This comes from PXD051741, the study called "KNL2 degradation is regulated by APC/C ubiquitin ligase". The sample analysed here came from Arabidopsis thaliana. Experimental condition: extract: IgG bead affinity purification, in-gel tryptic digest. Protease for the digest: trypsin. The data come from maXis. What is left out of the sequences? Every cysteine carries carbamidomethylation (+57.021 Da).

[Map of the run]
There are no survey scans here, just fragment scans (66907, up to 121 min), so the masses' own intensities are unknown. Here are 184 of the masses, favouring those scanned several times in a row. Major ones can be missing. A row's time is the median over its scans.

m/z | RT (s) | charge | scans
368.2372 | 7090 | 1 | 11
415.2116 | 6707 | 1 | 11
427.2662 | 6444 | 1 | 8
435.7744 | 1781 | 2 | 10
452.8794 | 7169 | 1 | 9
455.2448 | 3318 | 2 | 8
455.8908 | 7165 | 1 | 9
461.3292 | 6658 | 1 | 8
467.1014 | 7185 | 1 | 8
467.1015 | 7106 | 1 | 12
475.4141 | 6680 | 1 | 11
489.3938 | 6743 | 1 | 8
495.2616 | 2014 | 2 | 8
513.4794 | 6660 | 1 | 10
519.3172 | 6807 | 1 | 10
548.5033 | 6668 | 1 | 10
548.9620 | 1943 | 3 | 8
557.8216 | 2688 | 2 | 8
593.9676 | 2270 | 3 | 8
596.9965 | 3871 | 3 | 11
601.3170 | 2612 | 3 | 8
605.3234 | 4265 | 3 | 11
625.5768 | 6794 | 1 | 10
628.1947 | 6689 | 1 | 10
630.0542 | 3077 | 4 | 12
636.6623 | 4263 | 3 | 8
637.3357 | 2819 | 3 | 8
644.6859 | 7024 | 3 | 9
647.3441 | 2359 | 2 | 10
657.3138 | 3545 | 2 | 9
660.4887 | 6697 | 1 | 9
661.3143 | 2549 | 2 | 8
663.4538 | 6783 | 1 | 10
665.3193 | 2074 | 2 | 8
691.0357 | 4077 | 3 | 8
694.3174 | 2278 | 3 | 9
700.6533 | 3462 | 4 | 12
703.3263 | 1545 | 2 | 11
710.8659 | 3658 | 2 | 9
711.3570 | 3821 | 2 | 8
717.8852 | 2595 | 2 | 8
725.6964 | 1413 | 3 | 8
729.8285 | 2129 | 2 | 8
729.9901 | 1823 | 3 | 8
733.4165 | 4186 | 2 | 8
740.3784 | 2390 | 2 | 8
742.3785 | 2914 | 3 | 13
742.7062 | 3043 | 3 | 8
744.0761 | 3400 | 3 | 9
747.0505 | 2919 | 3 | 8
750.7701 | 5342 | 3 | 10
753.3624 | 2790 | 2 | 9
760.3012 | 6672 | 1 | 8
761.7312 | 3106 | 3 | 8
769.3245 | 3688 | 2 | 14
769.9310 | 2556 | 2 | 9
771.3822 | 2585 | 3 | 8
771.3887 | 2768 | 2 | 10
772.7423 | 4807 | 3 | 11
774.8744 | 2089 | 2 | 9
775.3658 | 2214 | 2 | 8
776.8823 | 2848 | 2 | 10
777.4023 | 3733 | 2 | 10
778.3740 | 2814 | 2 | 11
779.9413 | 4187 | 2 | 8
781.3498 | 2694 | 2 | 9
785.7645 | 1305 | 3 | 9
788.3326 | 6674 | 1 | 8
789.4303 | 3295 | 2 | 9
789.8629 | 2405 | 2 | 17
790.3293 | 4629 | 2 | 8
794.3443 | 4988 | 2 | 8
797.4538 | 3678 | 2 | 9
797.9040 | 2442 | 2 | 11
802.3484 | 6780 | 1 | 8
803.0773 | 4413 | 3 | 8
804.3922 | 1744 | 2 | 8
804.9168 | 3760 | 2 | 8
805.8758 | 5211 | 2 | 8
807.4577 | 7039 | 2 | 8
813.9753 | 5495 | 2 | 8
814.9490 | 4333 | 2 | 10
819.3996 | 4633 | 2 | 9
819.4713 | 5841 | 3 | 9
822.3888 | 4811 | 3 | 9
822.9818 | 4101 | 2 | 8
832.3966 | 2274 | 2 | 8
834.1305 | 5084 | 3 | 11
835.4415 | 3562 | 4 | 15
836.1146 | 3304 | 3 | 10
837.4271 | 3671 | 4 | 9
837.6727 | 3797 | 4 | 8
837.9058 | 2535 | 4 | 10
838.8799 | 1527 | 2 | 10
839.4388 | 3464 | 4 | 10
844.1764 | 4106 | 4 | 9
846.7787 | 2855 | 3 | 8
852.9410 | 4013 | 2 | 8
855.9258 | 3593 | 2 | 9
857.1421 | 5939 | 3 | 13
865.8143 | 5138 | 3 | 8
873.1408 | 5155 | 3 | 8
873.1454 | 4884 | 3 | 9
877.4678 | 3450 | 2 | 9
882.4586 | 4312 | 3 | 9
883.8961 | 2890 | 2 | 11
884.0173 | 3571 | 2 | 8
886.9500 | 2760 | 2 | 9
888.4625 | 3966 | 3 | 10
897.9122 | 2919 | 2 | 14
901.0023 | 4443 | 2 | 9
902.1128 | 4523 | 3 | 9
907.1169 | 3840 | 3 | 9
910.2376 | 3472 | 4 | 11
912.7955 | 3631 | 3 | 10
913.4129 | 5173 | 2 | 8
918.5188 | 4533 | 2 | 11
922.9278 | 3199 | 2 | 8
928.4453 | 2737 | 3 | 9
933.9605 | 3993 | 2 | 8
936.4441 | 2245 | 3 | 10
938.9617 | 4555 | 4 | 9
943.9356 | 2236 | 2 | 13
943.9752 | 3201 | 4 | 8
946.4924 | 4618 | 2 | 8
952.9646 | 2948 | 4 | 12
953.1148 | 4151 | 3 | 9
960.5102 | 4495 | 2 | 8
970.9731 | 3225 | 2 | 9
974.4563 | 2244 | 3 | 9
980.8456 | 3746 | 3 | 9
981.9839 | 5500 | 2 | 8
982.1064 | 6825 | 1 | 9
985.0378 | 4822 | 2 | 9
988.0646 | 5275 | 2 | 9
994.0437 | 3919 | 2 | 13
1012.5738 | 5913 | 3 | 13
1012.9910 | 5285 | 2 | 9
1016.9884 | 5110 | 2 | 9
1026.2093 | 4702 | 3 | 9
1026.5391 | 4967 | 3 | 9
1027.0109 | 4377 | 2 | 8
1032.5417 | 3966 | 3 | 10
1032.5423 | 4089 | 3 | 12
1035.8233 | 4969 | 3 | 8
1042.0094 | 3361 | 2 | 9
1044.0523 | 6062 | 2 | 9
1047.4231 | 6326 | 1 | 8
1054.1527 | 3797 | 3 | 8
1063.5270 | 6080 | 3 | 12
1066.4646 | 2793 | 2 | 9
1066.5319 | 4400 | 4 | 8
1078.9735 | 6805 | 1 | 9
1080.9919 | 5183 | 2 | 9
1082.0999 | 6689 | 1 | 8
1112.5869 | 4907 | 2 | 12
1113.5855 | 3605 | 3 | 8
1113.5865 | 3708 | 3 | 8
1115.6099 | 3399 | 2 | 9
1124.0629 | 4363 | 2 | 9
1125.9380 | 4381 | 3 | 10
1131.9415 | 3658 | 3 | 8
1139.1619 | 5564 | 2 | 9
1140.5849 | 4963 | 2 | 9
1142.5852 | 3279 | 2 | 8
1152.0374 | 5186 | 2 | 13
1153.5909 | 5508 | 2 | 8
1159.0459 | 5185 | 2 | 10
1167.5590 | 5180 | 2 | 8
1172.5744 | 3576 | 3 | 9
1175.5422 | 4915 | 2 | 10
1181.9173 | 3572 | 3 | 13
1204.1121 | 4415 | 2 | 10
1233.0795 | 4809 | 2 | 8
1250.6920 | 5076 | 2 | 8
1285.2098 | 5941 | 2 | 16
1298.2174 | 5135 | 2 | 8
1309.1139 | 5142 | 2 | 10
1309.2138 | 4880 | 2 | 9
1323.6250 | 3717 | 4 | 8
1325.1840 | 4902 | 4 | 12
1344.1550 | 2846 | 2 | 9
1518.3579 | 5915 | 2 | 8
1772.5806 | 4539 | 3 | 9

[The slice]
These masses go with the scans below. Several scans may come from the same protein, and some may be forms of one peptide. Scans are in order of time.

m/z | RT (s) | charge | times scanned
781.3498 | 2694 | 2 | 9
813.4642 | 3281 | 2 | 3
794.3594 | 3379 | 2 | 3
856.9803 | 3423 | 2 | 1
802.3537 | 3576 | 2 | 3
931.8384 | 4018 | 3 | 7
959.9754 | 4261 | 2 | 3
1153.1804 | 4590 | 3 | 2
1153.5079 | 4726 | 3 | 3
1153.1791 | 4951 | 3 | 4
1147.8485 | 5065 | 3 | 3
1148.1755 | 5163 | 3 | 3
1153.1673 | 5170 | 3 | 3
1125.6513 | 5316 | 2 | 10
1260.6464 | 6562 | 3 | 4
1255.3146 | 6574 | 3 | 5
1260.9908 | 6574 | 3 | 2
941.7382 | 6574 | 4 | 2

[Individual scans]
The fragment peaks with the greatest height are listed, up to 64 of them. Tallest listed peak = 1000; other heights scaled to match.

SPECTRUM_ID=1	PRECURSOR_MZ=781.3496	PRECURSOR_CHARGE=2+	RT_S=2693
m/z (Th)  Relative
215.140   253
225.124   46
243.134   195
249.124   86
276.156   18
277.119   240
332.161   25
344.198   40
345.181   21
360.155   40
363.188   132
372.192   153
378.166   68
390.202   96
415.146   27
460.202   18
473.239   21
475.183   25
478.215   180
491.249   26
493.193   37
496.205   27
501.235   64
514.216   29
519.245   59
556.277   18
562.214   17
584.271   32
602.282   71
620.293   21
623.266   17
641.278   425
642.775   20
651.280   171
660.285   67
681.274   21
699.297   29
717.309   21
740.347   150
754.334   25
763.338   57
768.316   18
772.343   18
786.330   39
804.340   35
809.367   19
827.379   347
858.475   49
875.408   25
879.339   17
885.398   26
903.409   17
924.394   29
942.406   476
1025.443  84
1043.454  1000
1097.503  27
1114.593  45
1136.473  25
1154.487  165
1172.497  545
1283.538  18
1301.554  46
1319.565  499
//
Match: ELFETDSVYDSEK [99%]
Protein: Chaperonin 60 subunit alpha 1, chloroplastic (CPN60A1, P21238)
Peak assignments:
ion	m/z
a(2)	215.14
b(2)-H2O	225.12
b(2)	243.13
int. FE-CO	249.12
y(2)	276.16
int. FE	277.12
y(3)-H2O	345.18
int. FET-H2O	360.16
y(3)	363.19
b(3)-H2O	372.19
int. FET	378.17
b(3)	390.20
y(4)-H2O	460.20
y(4)	478.22
a(4)	491.25
int. FETD	493.19
b(4)-H2O	501.24
b(4)	519.25
b(5)-H2O	602.28
b(5)	620.29
y(5)-H2O	623.27
y(5)	641.28
y(11)-H2O++	651.28
y(11)++	660.29
b(6)-H2O	717.31
y(6)	740.35
precursor-H2O++	772.34
b(7)-H2O	804.34
y(7)-H2O	809.37
y(7)	827.38
b(8)-H2O	903.41
y(8)-H2O	924.39
y(8)	942.41
y(9)-H2O	1025.44
y(9)	1043.45
y(10)-H2O	1154.49
y(10)	1172.50
y(11)-H2O	1301.55
y(11)	1319.57

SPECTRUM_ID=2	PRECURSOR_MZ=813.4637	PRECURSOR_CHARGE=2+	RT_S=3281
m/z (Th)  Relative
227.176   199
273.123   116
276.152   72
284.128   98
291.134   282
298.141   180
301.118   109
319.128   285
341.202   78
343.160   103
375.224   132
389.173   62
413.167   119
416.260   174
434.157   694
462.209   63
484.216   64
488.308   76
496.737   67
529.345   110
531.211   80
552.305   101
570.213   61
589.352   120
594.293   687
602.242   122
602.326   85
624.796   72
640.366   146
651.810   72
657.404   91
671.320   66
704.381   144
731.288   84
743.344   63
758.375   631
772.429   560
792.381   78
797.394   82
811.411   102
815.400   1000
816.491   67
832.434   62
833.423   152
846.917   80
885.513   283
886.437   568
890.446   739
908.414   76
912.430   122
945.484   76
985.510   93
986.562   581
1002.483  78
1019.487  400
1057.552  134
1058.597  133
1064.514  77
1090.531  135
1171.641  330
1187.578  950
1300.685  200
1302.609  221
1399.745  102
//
Match: LLVENATIDQLGIAR [99%]
Protein: Chaperonin 60 subunit alpha 1, chloroplastic (CPN60A1, P21238)
Peak assignments:
ion	m/z
b(2)	227.18
int. VEN	343.16
y(4)	416.26
y(5)	529.35
b(5)-NH3	552.31
b(6)	640.37
y(6)	657.40
y(7)	772.43
y(8)	885.51
y(9)	986.56
y(11)	1171.64
y(12)	1300.69
y(13)	1399.75

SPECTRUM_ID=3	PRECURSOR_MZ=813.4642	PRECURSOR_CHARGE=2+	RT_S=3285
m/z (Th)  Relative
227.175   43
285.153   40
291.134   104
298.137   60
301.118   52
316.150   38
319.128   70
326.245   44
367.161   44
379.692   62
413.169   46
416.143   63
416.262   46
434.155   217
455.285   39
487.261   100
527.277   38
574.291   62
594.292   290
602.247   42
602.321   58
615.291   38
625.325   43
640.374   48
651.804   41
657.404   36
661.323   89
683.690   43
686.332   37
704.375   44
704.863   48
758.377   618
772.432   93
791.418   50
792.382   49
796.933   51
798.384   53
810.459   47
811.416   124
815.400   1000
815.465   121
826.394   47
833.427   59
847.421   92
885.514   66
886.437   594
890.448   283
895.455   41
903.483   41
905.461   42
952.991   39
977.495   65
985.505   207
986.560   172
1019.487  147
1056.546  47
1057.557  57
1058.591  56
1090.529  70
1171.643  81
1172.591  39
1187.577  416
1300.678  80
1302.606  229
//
The same precursor as scan 2 and at about the same time. Recurring here: scan 2's b(2), y(4), y(6), y(7), y(8), y(9), y(11) and y(12).
Match: LLVENATIDQLGIAR [90%]
Protein: Chaperonin 60 subunit alpha 1, chloroplastic (CPN60A1, P21238)
Peak assignments:
ion	m/z
b(2)	227.18
b(3)	326.25
y(4)	416.26
b(4)	455.29
y(6)	657.40
y(7)	772.43
y(8)	885.51
y(9)	986.56
y(11)	1171.64
y(12)	1300.68

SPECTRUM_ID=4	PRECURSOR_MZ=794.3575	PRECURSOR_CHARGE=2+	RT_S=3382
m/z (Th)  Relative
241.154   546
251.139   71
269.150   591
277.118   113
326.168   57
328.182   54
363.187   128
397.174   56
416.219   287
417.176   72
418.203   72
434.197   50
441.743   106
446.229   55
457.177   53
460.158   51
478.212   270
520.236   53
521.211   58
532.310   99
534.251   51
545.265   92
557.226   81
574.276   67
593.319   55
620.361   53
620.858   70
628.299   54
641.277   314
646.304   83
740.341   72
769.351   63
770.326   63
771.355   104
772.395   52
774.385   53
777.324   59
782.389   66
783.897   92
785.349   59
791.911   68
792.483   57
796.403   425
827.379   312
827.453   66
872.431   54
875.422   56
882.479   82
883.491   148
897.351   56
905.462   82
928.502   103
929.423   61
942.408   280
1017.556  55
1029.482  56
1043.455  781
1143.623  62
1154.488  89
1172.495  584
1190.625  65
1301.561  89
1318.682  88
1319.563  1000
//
Compared with scan 1, this peptide measures about 26.02 Da heavier. Recurring here: that scan's y(4), y(5), y(6), y(7), y(8), y(9), y(10) and y(11). Shifted by that mass: scan 1's b(2) to 269.15, b(3) to 416.22, b(4) to 545.27, b(5) to 646.30.
Match: (+26)-ELFETDSVYDSEK [85%]
Protein: Chaperonin 60 subunit alpha 1, chloroplastic (CPN60A1, P21238)
Peak assignments:
ion	m/z
a(2)	241.15
b(2)-H2O	251.14
b(2)	269.15
int. FE	277.12
y(3)	363.19
b(3)	416.22
y(4)	478.21
b(4)	545.27
b(5)-H2O	628.30
y(5)	641.28
b(5)	646.30
y(6)	740.34
precursor-H2O++	785.35
y(7)	827.38
b(8)-H2O	929.42
y(8)	942.41
y(9)	1043.46
y(10)-H2O	1154.49
y(10)	1172.50
y(11)-H2O	1301.56
y(11)	1319.56

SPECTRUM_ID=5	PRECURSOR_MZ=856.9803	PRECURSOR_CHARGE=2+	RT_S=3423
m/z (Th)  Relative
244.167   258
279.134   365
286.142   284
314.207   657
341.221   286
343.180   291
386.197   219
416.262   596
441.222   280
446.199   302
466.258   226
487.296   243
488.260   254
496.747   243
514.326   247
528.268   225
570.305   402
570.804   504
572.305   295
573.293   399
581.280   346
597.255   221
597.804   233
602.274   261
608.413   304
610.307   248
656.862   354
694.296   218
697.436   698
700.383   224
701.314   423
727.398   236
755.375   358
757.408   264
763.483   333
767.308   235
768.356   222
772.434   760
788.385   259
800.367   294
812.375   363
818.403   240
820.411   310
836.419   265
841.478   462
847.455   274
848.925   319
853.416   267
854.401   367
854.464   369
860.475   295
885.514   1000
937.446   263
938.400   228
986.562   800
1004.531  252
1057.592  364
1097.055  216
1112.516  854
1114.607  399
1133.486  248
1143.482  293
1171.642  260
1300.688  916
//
Against scan 3, this peptide measures about 87.03 Da heavier. Recurring here: scan 3's y(4), y(7), y(8), y(9), y(11) and y(12). Moved by the same mass: that scan's b(2) to 314.21 (b(3) here).
Match: SLLVENATIDQLGIAR [99%]
Protein: Chaperonin 60 subunit alpha 1, chloroplastic (CPN60A1, P21238)
Peak assignments:
ion	m/z
b(3)	314.21
y(4)	416.26
y(13)++	700.38
b(7)	727.40
y(7)	772.43
y(8)	885.51
y(9)	986.56
y(10)	1057.59
y(11)	1171.64
y(12)	1300.69

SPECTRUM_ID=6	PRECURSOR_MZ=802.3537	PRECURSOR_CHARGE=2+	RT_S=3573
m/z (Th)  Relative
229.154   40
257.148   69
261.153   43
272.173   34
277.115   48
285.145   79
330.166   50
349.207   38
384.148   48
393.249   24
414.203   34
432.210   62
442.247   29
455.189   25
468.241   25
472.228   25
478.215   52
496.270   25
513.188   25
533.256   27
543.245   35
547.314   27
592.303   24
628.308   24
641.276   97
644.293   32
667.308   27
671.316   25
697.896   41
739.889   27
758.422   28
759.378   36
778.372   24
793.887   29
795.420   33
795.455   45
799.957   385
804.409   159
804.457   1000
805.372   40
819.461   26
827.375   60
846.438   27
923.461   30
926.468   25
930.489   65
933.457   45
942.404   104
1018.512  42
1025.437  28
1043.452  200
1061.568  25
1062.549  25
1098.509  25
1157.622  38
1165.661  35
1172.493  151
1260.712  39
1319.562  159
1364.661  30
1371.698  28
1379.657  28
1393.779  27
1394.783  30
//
Compared with scan 1, this peptide measures about 42.01 Da heavier. Recurring here: that scan's y(4), y(5), y(7), y(8), y(9), y(10) and y(11). Shifted by that mass: scan 1's b(2) to 285.15, b(3) to 432.21.
Match: (ac)-ELFETDSVYDSEK [80%]
Protein: Chaperonin 60 subunit alpha 1, chloroplastic (CPN60A1, P21238), if the peptide is right
Peak assignments:
ion	m/z
a(2)	257.15
b(2)	285.15
b(3)-H2O	414.20
b(3)	432.21
y(4)	478.22
b(4)-H2O	543.25
y(5)	641.28
b(5)-H2O	644.29
y(7)	827.38
y(8)	942.40
y(9)-H2O	1025.44
y(9)	1043.45
y(10)	1172.49
y(11)	1319.56

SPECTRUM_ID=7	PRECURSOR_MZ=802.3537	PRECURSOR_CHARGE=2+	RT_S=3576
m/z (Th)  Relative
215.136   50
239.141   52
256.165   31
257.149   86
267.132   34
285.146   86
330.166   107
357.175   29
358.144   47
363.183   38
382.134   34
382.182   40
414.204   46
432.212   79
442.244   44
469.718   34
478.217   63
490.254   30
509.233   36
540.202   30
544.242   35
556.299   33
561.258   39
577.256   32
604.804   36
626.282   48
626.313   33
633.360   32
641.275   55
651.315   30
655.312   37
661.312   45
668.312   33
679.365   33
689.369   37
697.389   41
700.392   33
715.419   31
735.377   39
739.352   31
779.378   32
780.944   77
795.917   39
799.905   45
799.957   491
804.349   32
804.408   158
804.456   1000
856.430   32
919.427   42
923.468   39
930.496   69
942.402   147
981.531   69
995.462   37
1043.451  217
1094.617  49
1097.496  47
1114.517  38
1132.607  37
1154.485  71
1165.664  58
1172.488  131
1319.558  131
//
Compared with scan 1, this peptide measures about 42.01 Da heavier. Shared peaks include that scan's y(3), y(4), y(5), y(8), y(9), y(10) and y(11). Shifted by that mass: that scan's b(2) to 285.15, b(3) to 432.21, b(4) to 561.26.
Match: (ac)-ELFETDSVYDSEK [80%]
Protein: Chaperonin 60 subunit alpha 1, chloroplastic (CPN60A1, P21238), if the peptide is right
Peak assignments:
ion	m/z
a(2)	257.15
b(2)-H2O	267.13
b(2)	285.15
y(3)	363.18
b(3)-H2O	414.20
b(3)	432.21
y(4)	478.22
b(4)	561.26
y(5)	641.28
y(8)	942.40
y(9)	1043.45
y(10)-H2O	1154.49
y(10)	1172.49
y(11)	1319.56

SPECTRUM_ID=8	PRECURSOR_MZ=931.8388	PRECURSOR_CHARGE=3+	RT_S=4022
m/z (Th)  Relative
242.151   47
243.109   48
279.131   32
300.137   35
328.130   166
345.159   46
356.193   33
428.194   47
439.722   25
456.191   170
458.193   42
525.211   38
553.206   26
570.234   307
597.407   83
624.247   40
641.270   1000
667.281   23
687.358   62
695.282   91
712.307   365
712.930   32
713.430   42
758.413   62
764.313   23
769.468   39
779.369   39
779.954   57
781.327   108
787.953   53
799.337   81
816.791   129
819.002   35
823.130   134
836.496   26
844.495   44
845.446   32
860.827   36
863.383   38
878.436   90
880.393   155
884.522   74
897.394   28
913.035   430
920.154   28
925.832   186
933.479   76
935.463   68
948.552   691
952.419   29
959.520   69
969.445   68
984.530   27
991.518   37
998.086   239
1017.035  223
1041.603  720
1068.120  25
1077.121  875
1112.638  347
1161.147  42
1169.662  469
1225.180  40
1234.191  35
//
Match: CALQ(-nh3)NAASVAGMVLTTQAIVVDKPKPK [65%]; else CALQN(-nh3)AASVAGMVLTTQAIVVDKPKPK [10%]
The peaks do not settle the modification site.
Protein: Chaperonin 60 subunit alpha 1, chloroplastic (CPN60A1, P21238), if the peptide is right
Peak assignments for the first candidate:
ion	m/z
b(3)	345.16
a(4)	428.19
b(4)	456.19
b(5)-NH3	553.21
b(5)	570.23
y(5)	597.41
b(6)-NH3	624.25
b(6)	641.27
b(7)-NH3	695.28
b(7)	712.31
y(13)++	712.93
y(13)++ 13C	713.43
y(14)++	769.47
b(8)-H2O	781.33
b(8)	799.34
y(15)++	819.00
b(9)-H2O	880.39
y(16)++	884.52
y(17)++	913.04
precursor-H2O+++	925.83
y(18)++	948.55
b(10)-NH3	952.42
b(10)	969.45
y(19)++	998.09
y(20)++	1041.60
y(21)-H2O++	1068.12
y(21)++	1077.12
y(22)++	1112.64
y(23)-NH3++	1161.15
y(23)++	1169.66
y(24)++	1225.18

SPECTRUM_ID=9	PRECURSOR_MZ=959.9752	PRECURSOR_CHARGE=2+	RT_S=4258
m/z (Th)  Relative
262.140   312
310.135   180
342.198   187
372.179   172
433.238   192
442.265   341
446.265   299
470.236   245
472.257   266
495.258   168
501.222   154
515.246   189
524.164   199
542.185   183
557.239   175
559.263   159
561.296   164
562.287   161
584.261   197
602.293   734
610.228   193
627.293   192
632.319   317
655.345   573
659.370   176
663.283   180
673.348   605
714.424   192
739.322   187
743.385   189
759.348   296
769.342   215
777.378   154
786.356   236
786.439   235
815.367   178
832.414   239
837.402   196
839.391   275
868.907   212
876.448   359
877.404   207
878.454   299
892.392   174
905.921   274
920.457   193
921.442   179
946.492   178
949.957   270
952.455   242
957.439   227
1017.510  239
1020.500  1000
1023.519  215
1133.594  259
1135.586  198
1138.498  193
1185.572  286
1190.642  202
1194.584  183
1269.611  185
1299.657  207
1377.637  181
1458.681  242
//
Match: ISAGNDDLIGSMIADAIDK [90%]
Protein: Chaperonin 60 subunit alpha 1, chloroplastic (CPN60A1, P21238)
Peak assignments:
ion	m/z
y(2)	262.14
y(4)	446.27
y(5)	561.30
y(6)	632.32
b(8)-NH3	769.34
b(8)	786.36
y(8)	876.45
y(10)	1020.50
y(11)	1133.59
b(13)-H2O	1269.61

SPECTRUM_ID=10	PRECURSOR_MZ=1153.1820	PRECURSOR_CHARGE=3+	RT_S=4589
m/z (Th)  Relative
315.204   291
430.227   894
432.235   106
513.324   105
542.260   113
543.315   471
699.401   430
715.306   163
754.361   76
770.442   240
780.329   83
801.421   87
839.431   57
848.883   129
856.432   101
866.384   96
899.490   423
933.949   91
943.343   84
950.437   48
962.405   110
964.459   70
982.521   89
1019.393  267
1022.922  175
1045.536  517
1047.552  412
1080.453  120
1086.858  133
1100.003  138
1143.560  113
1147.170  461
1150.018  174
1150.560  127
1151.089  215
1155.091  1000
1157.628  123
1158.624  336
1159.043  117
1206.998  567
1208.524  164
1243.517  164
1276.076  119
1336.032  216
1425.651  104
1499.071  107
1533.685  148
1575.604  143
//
Match: IMFSDWENGYNAM(ox)TDTYENLFEAGVIDPAK [90%]
Protein: Chaperonin 60 subunit alpha 1, chloroplastic (CPN60A1, P21238)
Peak assignments:
ion	m/z
y(3)	315.20
y(4)	430.23
y(5)	543.32
y(7)	699.40
y(8)	770.44
b(6)	780.33
y(9)	899.49
b(9)	1080.45
precursor-H2O+++	1147.17
b(10)	1243.52
y(27)++	1533.69
b(13)	1575.60

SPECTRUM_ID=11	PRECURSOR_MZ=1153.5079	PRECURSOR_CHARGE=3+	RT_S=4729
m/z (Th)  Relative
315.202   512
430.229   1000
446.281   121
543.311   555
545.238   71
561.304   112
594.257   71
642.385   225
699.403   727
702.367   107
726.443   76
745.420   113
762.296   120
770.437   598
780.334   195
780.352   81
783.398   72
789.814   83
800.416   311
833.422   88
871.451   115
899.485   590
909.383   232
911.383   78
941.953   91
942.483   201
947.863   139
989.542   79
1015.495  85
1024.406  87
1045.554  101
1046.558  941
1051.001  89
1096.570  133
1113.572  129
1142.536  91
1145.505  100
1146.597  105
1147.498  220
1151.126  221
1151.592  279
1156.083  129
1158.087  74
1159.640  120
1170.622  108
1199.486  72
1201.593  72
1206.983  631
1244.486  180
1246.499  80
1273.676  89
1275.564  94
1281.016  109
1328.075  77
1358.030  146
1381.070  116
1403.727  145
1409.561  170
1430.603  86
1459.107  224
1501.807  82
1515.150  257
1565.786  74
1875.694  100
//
Relative to scan 10, the neutral mass is about 0.98 Da heavier. The peaks in common include that scan's b(6), y(3), y(4), y(5), y(7), y(8) and y(9). Moved by the same mass: scan 10's b(10) to 1244.49.
Match: IMFSDWEN(deam)GYNAM(ox)TDTYENLFEAGVIDPAK [98%]
Protein: Chaperonin 60 subunit alpha 1, chloroplastic (CPN60A1, P21238)
Peak assignments:
ion	m/z
y(3)	315.20
y(4)	430.23
y(5)	543.31
b(5)	594.26
y(6)	642.39
y(7)	699.40
y(8)	770.44
b(6)	780.33
y(14)++	783.40
y(9)	899.49
b(7)	909.38
y(17)++	941.95
y(18)++	1015.50
b(8)	1024.41
y(10)	1046.56
y(19)++	1051.00
precursor-H2O+++	1147.50
y(11)	1159.64
b(10)	1244.49
y(12)	1273.68
y(23)++	1275.56
y(14)	1565.79
b(16)-H2O	1875.69

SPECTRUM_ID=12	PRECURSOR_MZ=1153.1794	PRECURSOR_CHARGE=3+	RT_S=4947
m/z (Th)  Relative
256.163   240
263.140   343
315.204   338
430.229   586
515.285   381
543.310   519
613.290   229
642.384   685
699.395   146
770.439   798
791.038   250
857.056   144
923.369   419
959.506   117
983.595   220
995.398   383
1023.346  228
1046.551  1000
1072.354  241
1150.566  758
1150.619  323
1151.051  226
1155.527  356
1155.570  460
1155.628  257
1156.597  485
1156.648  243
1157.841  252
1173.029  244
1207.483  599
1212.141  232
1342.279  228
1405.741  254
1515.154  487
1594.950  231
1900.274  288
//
Match: IMFSDWENGYNAM(ox)TDTYENLFEAGVIDPAK [35%]; else IM(ox)FSDWENGYNAMTDTYENLFEAGVIDPAK [25%]
The peaks do not settle the modification site.
Protein: Chaperonin 60 subunit alpha 1, chloroplastic (CPN60A1, P21238), if the peptide is right
Peak assignments for the first candidate:
ion	m/z
y(3)	315.20
y(4)	430.23
y(5)	543.31
y(6)	642.38
y(7)	699.40
y(8)	770.44
y(10)	1046.55

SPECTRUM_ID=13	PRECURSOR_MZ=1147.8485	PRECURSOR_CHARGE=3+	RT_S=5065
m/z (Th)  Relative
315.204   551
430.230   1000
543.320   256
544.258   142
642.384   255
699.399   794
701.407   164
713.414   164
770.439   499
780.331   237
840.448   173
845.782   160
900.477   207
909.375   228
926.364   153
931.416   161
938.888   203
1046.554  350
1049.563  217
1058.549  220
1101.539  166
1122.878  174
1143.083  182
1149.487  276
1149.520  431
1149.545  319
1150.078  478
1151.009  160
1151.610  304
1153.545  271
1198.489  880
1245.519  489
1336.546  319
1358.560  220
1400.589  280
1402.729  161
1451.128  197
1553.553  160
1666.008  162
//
Against scan 10, the neutral mass is about 16.00 Da lighter. The peaks in common include scan 10's b(6), y(3), y(4), y(5), y(7) and y(8).
Match: IMFSDWENGYNAMTDTYENLFEAGVIDPAK [90%]
Protein: Chaperonin 60 subunit alpha 1, chloroplastic (CPN60A1, P21238)
Peak assignments:
ion	m/z
y(3)	315.20
y(4)	430.23
y(5)	543.32
y(6)	642.38
y(7)	699.40
y(8)	770.44
b(6)	780.33
b(7)	909.38
y(10)	1046.55
y(13)	1402.73

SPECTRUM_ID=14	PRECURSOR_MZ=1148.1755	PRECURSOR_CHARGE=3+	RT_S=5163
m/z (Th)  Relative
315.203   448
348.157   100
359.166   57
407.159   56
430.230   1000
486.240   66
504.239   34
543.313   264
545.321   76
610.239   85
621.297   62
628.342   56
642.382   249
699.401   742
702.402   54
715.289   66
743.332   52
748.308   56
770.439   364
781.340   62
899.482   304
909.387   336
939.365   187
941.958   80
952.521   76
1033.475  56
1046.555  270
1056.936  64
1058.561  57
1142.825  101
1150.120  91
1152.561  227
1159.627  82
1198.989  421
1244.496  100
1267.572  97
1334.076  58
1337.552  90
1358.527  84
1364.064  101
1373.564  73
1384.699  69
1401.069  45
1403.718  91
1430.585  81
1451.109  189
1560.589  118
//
Relative to scan 13, this peptide measures about 0.98 Da heavier. Shared peaks include that scan's b(7), y(3), y(4), y(5), y(6), y(7), y(8) and y(10).
Match: IMFSDWEN(deam)GYNAMTDTYENLFEAGVIDPAK [80%]; else IMFSDWENGYN(deam)AMTDTYENLFEAGVIDPAK [5%]
The peaks do not settle the modification site.
Protein: Chaperonin 60 subunit alpha 1, chloroplastic (CPN60A1, P21238)
Peak assignments for the first candidate:
ion	m/z
y(3)	315.20
int. FEA	348.16
int. YEN	407.16
y(4)	430.23
y(5)	543.31
y(12)-H2O++	628.34
y(6)	642.38
y(7)	699.40
y(8)	770.44
y(9)	899.48
b(7)	909.39
y(17)++	941.96
y(10)	1046.56
y(11)	1159.63
b(10)	1244.50
y(23)++	1267.57
b(11)	1358.53
y(13)-H2O	1384.70
b(13)	1560.59

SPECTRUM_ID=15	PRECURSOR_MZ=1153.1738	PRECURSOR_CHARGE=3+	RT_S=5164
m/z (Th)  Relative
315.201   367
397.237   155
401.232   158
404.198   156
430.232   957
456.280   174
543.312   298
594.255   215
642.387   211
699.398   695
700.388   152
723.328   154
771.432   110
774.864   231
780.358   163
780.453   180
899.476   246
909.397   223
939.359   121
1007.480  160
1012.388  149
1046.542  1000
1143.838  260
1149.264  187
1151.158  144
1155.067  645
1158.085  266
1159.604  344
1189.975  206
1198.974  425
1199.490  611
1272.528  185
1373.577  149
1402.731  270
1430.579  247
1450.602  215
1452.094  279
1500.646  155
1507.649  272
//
The same precursor as scan 10, but 10 min later. The peaks in common include scan 10's y(3), y(4), y(5), y(7) and y(9).
Match: IMFSDWENGYNAM(ox)TDTYENLFEAGVIDPAK [70%]; else IM(ox)FSDWENGYNAMTDTYENLFEAGVIDPAK [15%]
The peaks do not settle the modification site.
Protein: Chaperonin 60 subunit alpha 1, chloroplastic (CPN60A1, P21238)
Peak assignments for the first candidate:
ion	m/z
y(3)	315.20
y(4)	430.23
y(5)	543.31
b(5)	594.26
y(6)	642.39
y(7)	699.40
y(9)	899.48
b(7)	909.40
y(10)	1046.54
y(13)	1402.73

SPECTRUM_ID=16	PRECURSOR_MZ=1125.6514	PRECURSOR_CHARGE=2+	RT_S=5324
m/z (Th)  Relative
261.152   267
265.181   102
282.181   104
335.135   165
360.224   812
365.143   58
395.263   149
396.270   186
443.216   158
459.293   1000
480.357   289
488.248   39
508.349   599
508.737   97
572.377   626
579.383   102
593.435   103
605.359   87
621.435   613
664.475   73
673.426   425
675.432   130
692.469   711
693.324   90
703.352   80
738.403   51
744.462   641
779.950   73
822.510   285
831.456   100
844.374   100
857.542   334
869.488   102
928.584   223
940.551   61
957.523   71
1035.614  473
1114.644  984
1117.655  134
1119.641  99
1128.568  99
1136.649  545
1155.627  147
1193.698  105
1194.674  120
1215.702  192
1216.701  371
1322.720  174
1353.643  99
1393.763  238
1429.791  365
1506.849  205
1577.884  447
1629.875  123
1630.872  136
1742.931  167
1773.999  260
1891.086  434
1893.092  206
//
Match: APLLIIAEDVTGEALATLVVNK [98%]
Protein: Chaperonin 60 subunit alpha 1, chloroplastic (CPN60A1, P21238)
Peak assignments:
ion	m/z
y(2)	261.15
b(3)	282.18
y(3)	360.22
b(4)	395.26
y(4)	459.29
a(5)	480.36
b(5)	508.35
y(5)	572.38
a(6)	593.44
b(6)	621.44
a(7)	664.48
y(6)	673.43
b(7)	692.47
y(7)	744.46
y(8)	857.54
y(9)	928.58
b(10)	1035.61
y(11)	1114.64
b(11)	1136.65
b(12)	1193.70
y(12)	1215.70
b(13)	1322.72
b(14)	1393.76
y(14)	1429.79
b(15)	1506.85
b(16)	1577.88
y(16)	1629.88
y(16) 13C	1630.87
y(17)	1742.93
b(18)-H2O	1774.00
b(19)	1891.09

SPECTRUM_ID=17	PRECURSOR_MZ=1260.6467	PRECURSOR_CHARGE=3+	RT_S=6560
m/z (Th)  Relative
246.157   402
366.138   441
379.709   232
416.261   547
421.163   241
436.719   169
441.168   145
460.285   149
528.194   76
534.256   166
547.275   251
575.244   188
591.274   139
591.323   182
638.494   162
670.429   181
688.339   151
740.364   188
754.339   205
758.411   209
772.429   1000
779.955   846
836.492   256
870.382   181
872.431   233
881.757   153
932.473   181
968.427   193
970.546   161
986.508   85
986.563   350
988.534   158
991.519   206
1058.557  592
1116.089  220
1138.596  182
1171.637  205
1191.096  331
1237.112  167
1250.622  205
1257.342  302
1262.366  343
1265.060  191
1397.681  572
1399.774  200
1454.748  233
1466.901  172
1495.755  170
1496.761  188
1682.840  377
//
Relative to scan 5, the neutral mass is about 2066.97 Da heavier. Recurring here: that scan's y(4), y(7), y(9) and y(11).
Match: AM(ox)LQDIAILTGAEYLAMDMSLLVENATIDQLGIAR [90%]
Protein: Chaperonin 60 subunit alpha 1, chloroplastic (CPN60A1, P21238)
Peak assignments:
ion	m/z
y(2)	246.16
y(4)	416.26
b(5)	575.24
b(6)	688.34
y(7)	772.43
y(9)	986.56
y(11)	1171.64
y(13)	1399.77
y(27)++	1454.75

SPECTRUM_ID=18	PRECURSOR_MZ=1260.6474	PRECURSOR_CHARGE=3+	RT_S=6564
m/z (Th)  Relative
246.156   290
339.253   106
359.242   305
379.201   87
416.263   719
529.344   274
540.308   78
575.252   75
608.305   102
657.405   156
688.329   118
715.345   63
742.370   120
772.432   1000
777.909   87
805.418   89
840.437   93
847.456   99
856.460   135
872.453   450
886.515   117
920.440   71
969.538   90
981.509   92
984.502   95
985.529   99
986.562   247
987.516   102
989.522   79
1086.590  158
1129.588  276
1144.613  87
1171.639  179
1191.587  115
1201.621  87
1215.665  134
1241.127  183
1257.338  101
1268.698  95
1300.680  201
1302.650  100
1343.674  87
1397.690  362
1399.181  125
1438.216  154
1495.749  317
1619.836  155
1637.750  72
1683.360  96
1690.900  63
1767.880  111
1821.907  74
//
Same precursor as scan 17 and at about the same time. Shared peaks include that scan's b(5), b(6), y(2), y(4), y(7), y(9) and y(11).
Match: AM(ox)LQDIAILTGAEYLAMDMSLLVENATIDQLGIAR [99%]
Protein: Chaperonin 60 subunit alpha 1, chloroplastic (CPN60A1, P21238)
Peak assignments:
ion	m/z
y(2)	246.16
y(3)	359.24
y(4)	416.26
y(5)	529.34
b(5)	575.25
y(6)	657.41
b(6)	688.33
y(7)	772.43
b(8)	872.45
y(9)-NH3	969.54
b(9)	985.53
y(9)	986.56
b(10)	1086.59
y(11)	1171.64
y(12)	1300.68
b(13)	1343.67
b(15)	1619.84
b(16)	1690.90
b(17)	1821.91

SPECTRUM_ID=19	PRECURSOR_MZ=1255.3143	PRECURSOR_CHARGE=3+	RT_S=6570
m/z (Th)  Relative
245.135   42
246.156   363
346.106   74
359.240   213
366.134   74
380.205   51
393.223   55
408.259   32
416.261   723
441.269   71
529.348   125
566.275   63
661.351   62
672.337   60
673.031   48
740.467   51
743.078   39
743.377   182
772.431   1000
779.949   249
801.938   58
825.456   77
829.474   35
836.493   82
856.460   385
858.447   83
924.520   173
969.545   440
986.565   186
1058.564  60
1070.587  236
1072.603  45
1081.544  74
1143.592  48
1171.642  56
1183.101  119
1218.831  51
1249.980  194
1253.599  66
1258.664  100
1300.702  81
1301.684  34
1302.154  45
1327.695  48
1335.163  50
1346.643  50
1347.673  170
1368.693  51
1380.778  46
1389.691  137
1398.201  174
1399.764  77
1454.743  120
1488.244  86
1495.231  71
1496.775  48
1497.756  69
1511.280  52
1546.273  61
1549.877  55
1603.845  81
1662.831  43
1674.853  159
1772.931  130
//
Against scan 17, this peptide measures about 16.00 Da lighter. Recurring here: scan 17's y(2), y(4), y(7), y(9), y(11), y(13) and y(27)++. Moved by the same mass: scan 17's b(6) to 672.34.
Match: AMLQDIAILTGAEYLAMDMSLLVENATIDQLGIAR [99%]
Protein: Chaperonin 60 subunit alpha 1, chloroplastic (CPN60A1, P21238)
Peak assignments:
ion	m/z
y(2)	246.16
y(3)	359.24
y(4)	416.26
y(5)	529.35
b(6)	672.34
b(7)	743.38
y(7)	772.43
b(8)	856.46
b(9)	969.55
y(9)	986.57
b(10)	1070.59
y(11)	1171.64
b(13)	1327.70
y(25)++	1347.67
y(26)-NH3++	1389.69
y(26)++	1398.20
y(13)	1399.76
y(27)++	1454.74
y(28)++	1511.28
b(15)	1603.85
y(33)-NH3++	1772.93

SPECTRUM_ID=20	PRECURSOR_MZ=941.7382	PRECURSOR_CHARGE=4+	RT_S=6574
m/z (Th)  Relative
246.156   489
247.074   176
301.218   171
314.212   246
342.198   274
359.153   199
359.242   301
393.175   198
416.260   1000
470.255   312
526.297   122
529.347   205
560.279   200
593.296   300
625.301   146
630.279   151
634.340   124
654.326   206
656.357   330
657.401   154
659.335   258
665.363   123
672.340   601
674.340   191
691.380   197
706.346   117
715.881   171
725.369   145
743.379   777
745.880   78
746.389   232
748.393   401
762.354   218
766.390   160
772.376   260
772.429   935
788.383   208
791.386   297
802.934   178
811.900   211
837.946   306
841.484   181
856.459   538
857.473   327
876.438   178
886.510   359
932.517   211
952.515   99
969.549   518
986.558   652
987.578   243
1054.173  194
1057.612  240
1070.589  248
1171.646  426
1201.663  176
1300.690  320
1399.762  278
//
The same neutral mass as scan 19, in a different charge state and at about the same time. Recurring here: that scan's y(2), y(3), y(4), y(5), y(7), y(9), y(11) and y(13).
Match: AMLQDIAILTGAEYLAMDMSLLVENATIDQLGIAR [90%]
Protein: Chaperonin 60 subunit alpha 1, chloroplastic (CPN60A1, P21238)
Peak assignments:
ion	m/z
y(2)	246.16
int. MD	247.07
y(3)	359.24
y(4)	416.26
y(5)	529.35
b(6)-H2O	654.33
y(6)	657.40
b(6)	672.34
y(13)-H2O++	691.38
b(7)-H2O	725.37
b(7)	743.38
y(7)	772.43
b(8)	856.46
b(9)-NH3	952.52
b(9)	969.55
y(9)	986.56
y(10)	1057.61
b(10)	1070.59
y(11)	1171.65
y(12)	1300.69
y(13)	1399.76

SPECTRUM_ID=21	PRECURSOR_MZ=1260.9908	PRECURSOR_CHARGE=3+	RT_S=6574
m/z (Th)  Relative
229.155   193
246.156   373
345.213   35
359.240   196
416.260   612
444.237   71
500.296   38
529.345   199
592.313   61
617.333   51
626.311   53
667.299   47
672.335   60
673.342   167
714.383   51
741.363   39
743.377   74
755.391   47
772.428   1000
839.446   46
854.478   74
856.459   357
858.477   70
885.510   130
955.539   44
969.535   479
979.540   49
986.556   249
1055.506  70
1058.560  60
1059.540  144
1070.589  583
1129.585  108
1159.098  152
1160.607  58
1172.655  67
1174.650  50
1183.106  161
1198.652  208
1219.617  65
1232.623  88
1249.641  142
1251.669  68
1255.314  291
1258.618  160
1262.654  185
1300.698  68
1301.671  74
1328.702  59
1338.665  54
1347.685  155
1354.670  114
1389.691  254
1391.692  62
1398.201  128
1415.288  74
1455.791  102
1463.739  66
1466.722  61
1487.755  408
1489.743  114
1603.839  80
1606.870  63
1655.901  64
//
Match: AMLQDIAILTGAEYLAMDM(ox)SLLVENATIDQLGIAR with an M+1 precursor [45%]; else AMLQDIAILTGAEYLAM(ox)DMSLLVENATIDQLGIAR with an M+1 precursor [40%]; else AMLQDIAILTGAEYLAM(ox)DMSLLVEN(deam)ATIDQLGIAR [5%]
Protein: Chaperonin 60 subunit alpha 1, chloroplastic (CPN60A1, P21238)
Peak assignments for the first candidate:
ion	m/z
y(2)	246.16
y(3)	359.24
y(4)	416.26
y(5)	529.35
b(6)	672.34
b(6) 13C	673.34
b(7)	743.38
y(7)-NH3	755.39
y(7)	772.43
b(8)-NH3	839.45
b(8)	856.46
y(8)	885.51
b(9)	969.54
y(9)	986.56
b(10)	1070.59
b(12)	1198.65
y(12)	1300.70
b(15)	1603.84

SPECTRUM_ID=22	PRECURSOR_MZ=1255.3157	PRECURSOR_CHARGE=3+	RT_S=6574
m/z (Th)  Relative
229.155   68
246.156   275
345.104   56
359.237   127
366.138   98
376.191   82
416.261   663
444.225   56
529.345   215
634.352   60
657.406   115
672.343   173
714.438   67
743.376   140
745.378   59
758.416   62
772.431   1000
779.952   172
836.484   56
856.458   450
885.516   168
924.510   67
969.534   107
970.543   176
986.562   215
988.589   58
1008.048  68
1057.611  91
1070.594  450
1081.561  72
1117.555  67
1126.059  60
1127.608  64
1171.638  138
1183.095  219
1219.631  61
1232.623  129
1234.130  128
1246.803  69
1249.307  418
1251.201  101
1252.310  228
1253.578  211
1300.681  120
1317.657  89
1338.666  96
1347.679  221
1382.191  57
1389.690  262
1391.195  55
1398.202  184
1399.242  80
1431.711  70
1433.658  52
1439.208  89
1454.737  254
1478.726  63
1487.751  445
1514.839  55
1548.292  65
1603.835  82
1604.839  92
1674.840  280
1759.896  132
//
Same neutral mass as scan 20, at another charge and at about the same time. Recurring here: scan 20's y(4), y(5), y(6), y(7), y(9), y(10), y(11) and y(12).
Match: AMLQDIAILTGAEYLAMDMSLLVENATIDQLGIAR [99%]
Protein: Chaperonin 60 subunit alpha 1, chloroplastic (CPN60A1, P21238)
Peak assignments:
ion	m/z
y(2)	246.16
y(3)	359.24
y(4)	416.26
b(4)	444.23
y(5)	529.35
y(6)	657.41
b(6)	672.34
b(7)	743.38
y(7)	772.43
b(8)	856.46
y(8)	885.52
b(9)	969.53
y(9)	986.56
y(10)	1057.61
b(10)	1070.59
b(11)	1127.61
y(11)	1171.64
precursor-H2O+++	1249.31
y(12)	1300.68
y(25)-H2O++	1338.67
y(25)++	1347.68
y(26)-NH3++	1389.69
y(26)++	1398.20
y(27)++	1454.74
b(15)	1603.84
b(15) 13C	1604.84

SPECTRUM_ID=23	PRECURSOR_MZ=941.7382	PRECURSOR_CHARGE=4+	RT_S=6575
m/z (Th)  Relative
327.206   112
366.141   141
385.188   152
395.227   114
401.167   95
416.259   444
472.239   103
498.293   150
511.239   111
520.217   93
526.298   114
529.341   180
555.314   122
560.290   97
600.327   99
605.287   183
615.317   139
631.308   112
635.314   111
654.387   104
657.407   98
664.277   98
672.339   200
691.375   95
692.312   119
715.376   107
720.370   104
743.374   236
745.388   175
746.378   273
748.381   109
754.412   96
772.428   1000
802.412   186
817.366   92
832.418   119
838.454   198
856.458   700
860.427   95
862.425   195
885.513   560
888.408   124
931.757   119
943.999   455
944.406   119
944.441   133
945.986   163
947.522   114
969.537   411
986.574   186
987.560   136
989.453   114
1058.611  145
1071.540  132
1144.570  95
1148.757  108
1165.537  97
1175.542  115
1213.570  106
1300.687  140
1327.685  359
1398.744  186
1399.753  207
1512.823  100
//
The same precursor as scan 20 and at about the same time. Shared peaks include scan 20's b(9), y(4), y(5), y(6), y(7), y(9), y(12) and y(13).
Match: AMLQDIAILTGAEYLAMDMSLLVENATIDQLGIAR [90%]
Protein: Chaperonin 60 subunit alpha 1, chloroplastic (CPN60A1, P21238)
Peak assignments:
ion	m/z
y(4)	416.26
y(5)	529.34
y(6)	657.41
b(6)	672.34
y(13)-H2O++	691.38
a(7)	715.38
b(7)	743.37
y(7)-H2O	754.41
y(7)	772.43
b(8)-H2O	838.45
b(8)	856.46
y(8)	885.51
b(9)	969.54
y(9)	986.57
y(12)	1300.69
b(13)	1327.69
y(13)	1399.75
y(14)	1512.82

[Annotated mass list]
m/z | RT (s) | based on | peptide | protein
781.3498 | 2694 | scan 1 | ELFETDSVYDSEK | CPN60A1
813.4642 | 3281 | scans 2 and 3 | LLVENATIDQLGIAR | CPN60A1
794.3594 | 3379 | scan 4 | (+26)-ELFETDSVYDSEK | CPN60A1
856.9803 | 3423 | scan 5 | SLLVENATIDQLGIAR | CPN60A1
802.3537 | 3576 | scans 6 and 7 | (ac)-ELFETDSVYDSEK (uncertain) | CPN60A1, if the peptide is right
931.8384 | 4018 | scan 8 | CALQ(-nh3)NAASVAGMVLTTQAIVVDKPKPK (uncertain) | CPN60A1, if the peptide is right
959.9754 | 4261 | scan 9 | ISAGNDDLIGSMIADAIDK | CPN60A1
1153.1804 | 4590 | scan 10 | IMFSDWENGYNAM(ox)TDTYENLFEAGVIDPAK | CPN60A1
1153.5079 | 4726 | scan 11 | IMFSDWEN(deam)GYNAM(ox)TDTYENLFEAGVIDPAK | CPN60A1
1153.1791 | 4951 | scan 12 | IMFSDWENGYNAM(ox)TDTYENLFEAGVIDPAK (only a guess) | CPN60A1, if the peptide is right
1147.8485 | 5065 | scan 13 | IMFSDWENGYNAMTDTYENLFEAGVIDPAK | CPN60A1
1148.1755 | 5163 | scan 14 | IMFSDWEN(deam)GYNAMTDTYENLFEAGVIDPAK (site uncertain) | CPN60A1
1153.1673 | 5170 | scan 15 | IMFSDWENGYNAM(ox)TDTYENLFEAGVIDPAK (site uncertain) | CPN60A1
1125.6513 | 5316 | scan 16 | APLLIIAEDVTGEALATLVVNK | CPN60A1
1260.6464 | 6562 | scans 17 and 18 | AM(ox)LQDIAILTGAEYLAMDMSLLVENATIDQLGIAR | CPN60A1
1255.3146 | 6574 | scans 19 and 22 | AMLQDIAILTGAEYLAMDMSLLVENATIDQLGIAR | CPN60A1
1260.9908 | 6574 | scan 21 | AMLQDIAILTGAEYLAMDM(ox)SLLVENATIDQLGIAR with an M+1 precursor (modification uncertain) | CPN60A1
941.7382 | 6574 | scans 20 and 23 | AMLQDIAILTGAEYLAMDMSLLVENATIDQLGIAR | CPN60A1

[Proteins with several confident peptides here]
- Scans 1, 2, 3, 4, 5, 9, 10, 11, 13, 14, 15, 16, 17, 18, 19, 20, 21, 22 and 23: 7 peptides of Chaperonin 60 subunit alpha 1, chloroplastic (CPN60A1, P21238). These scans cover residues 194-212, 289-310, 331-365, 396-408 and 515-544 of its 586 residues. Scans 6, 7, 8 and 12 may belong here too.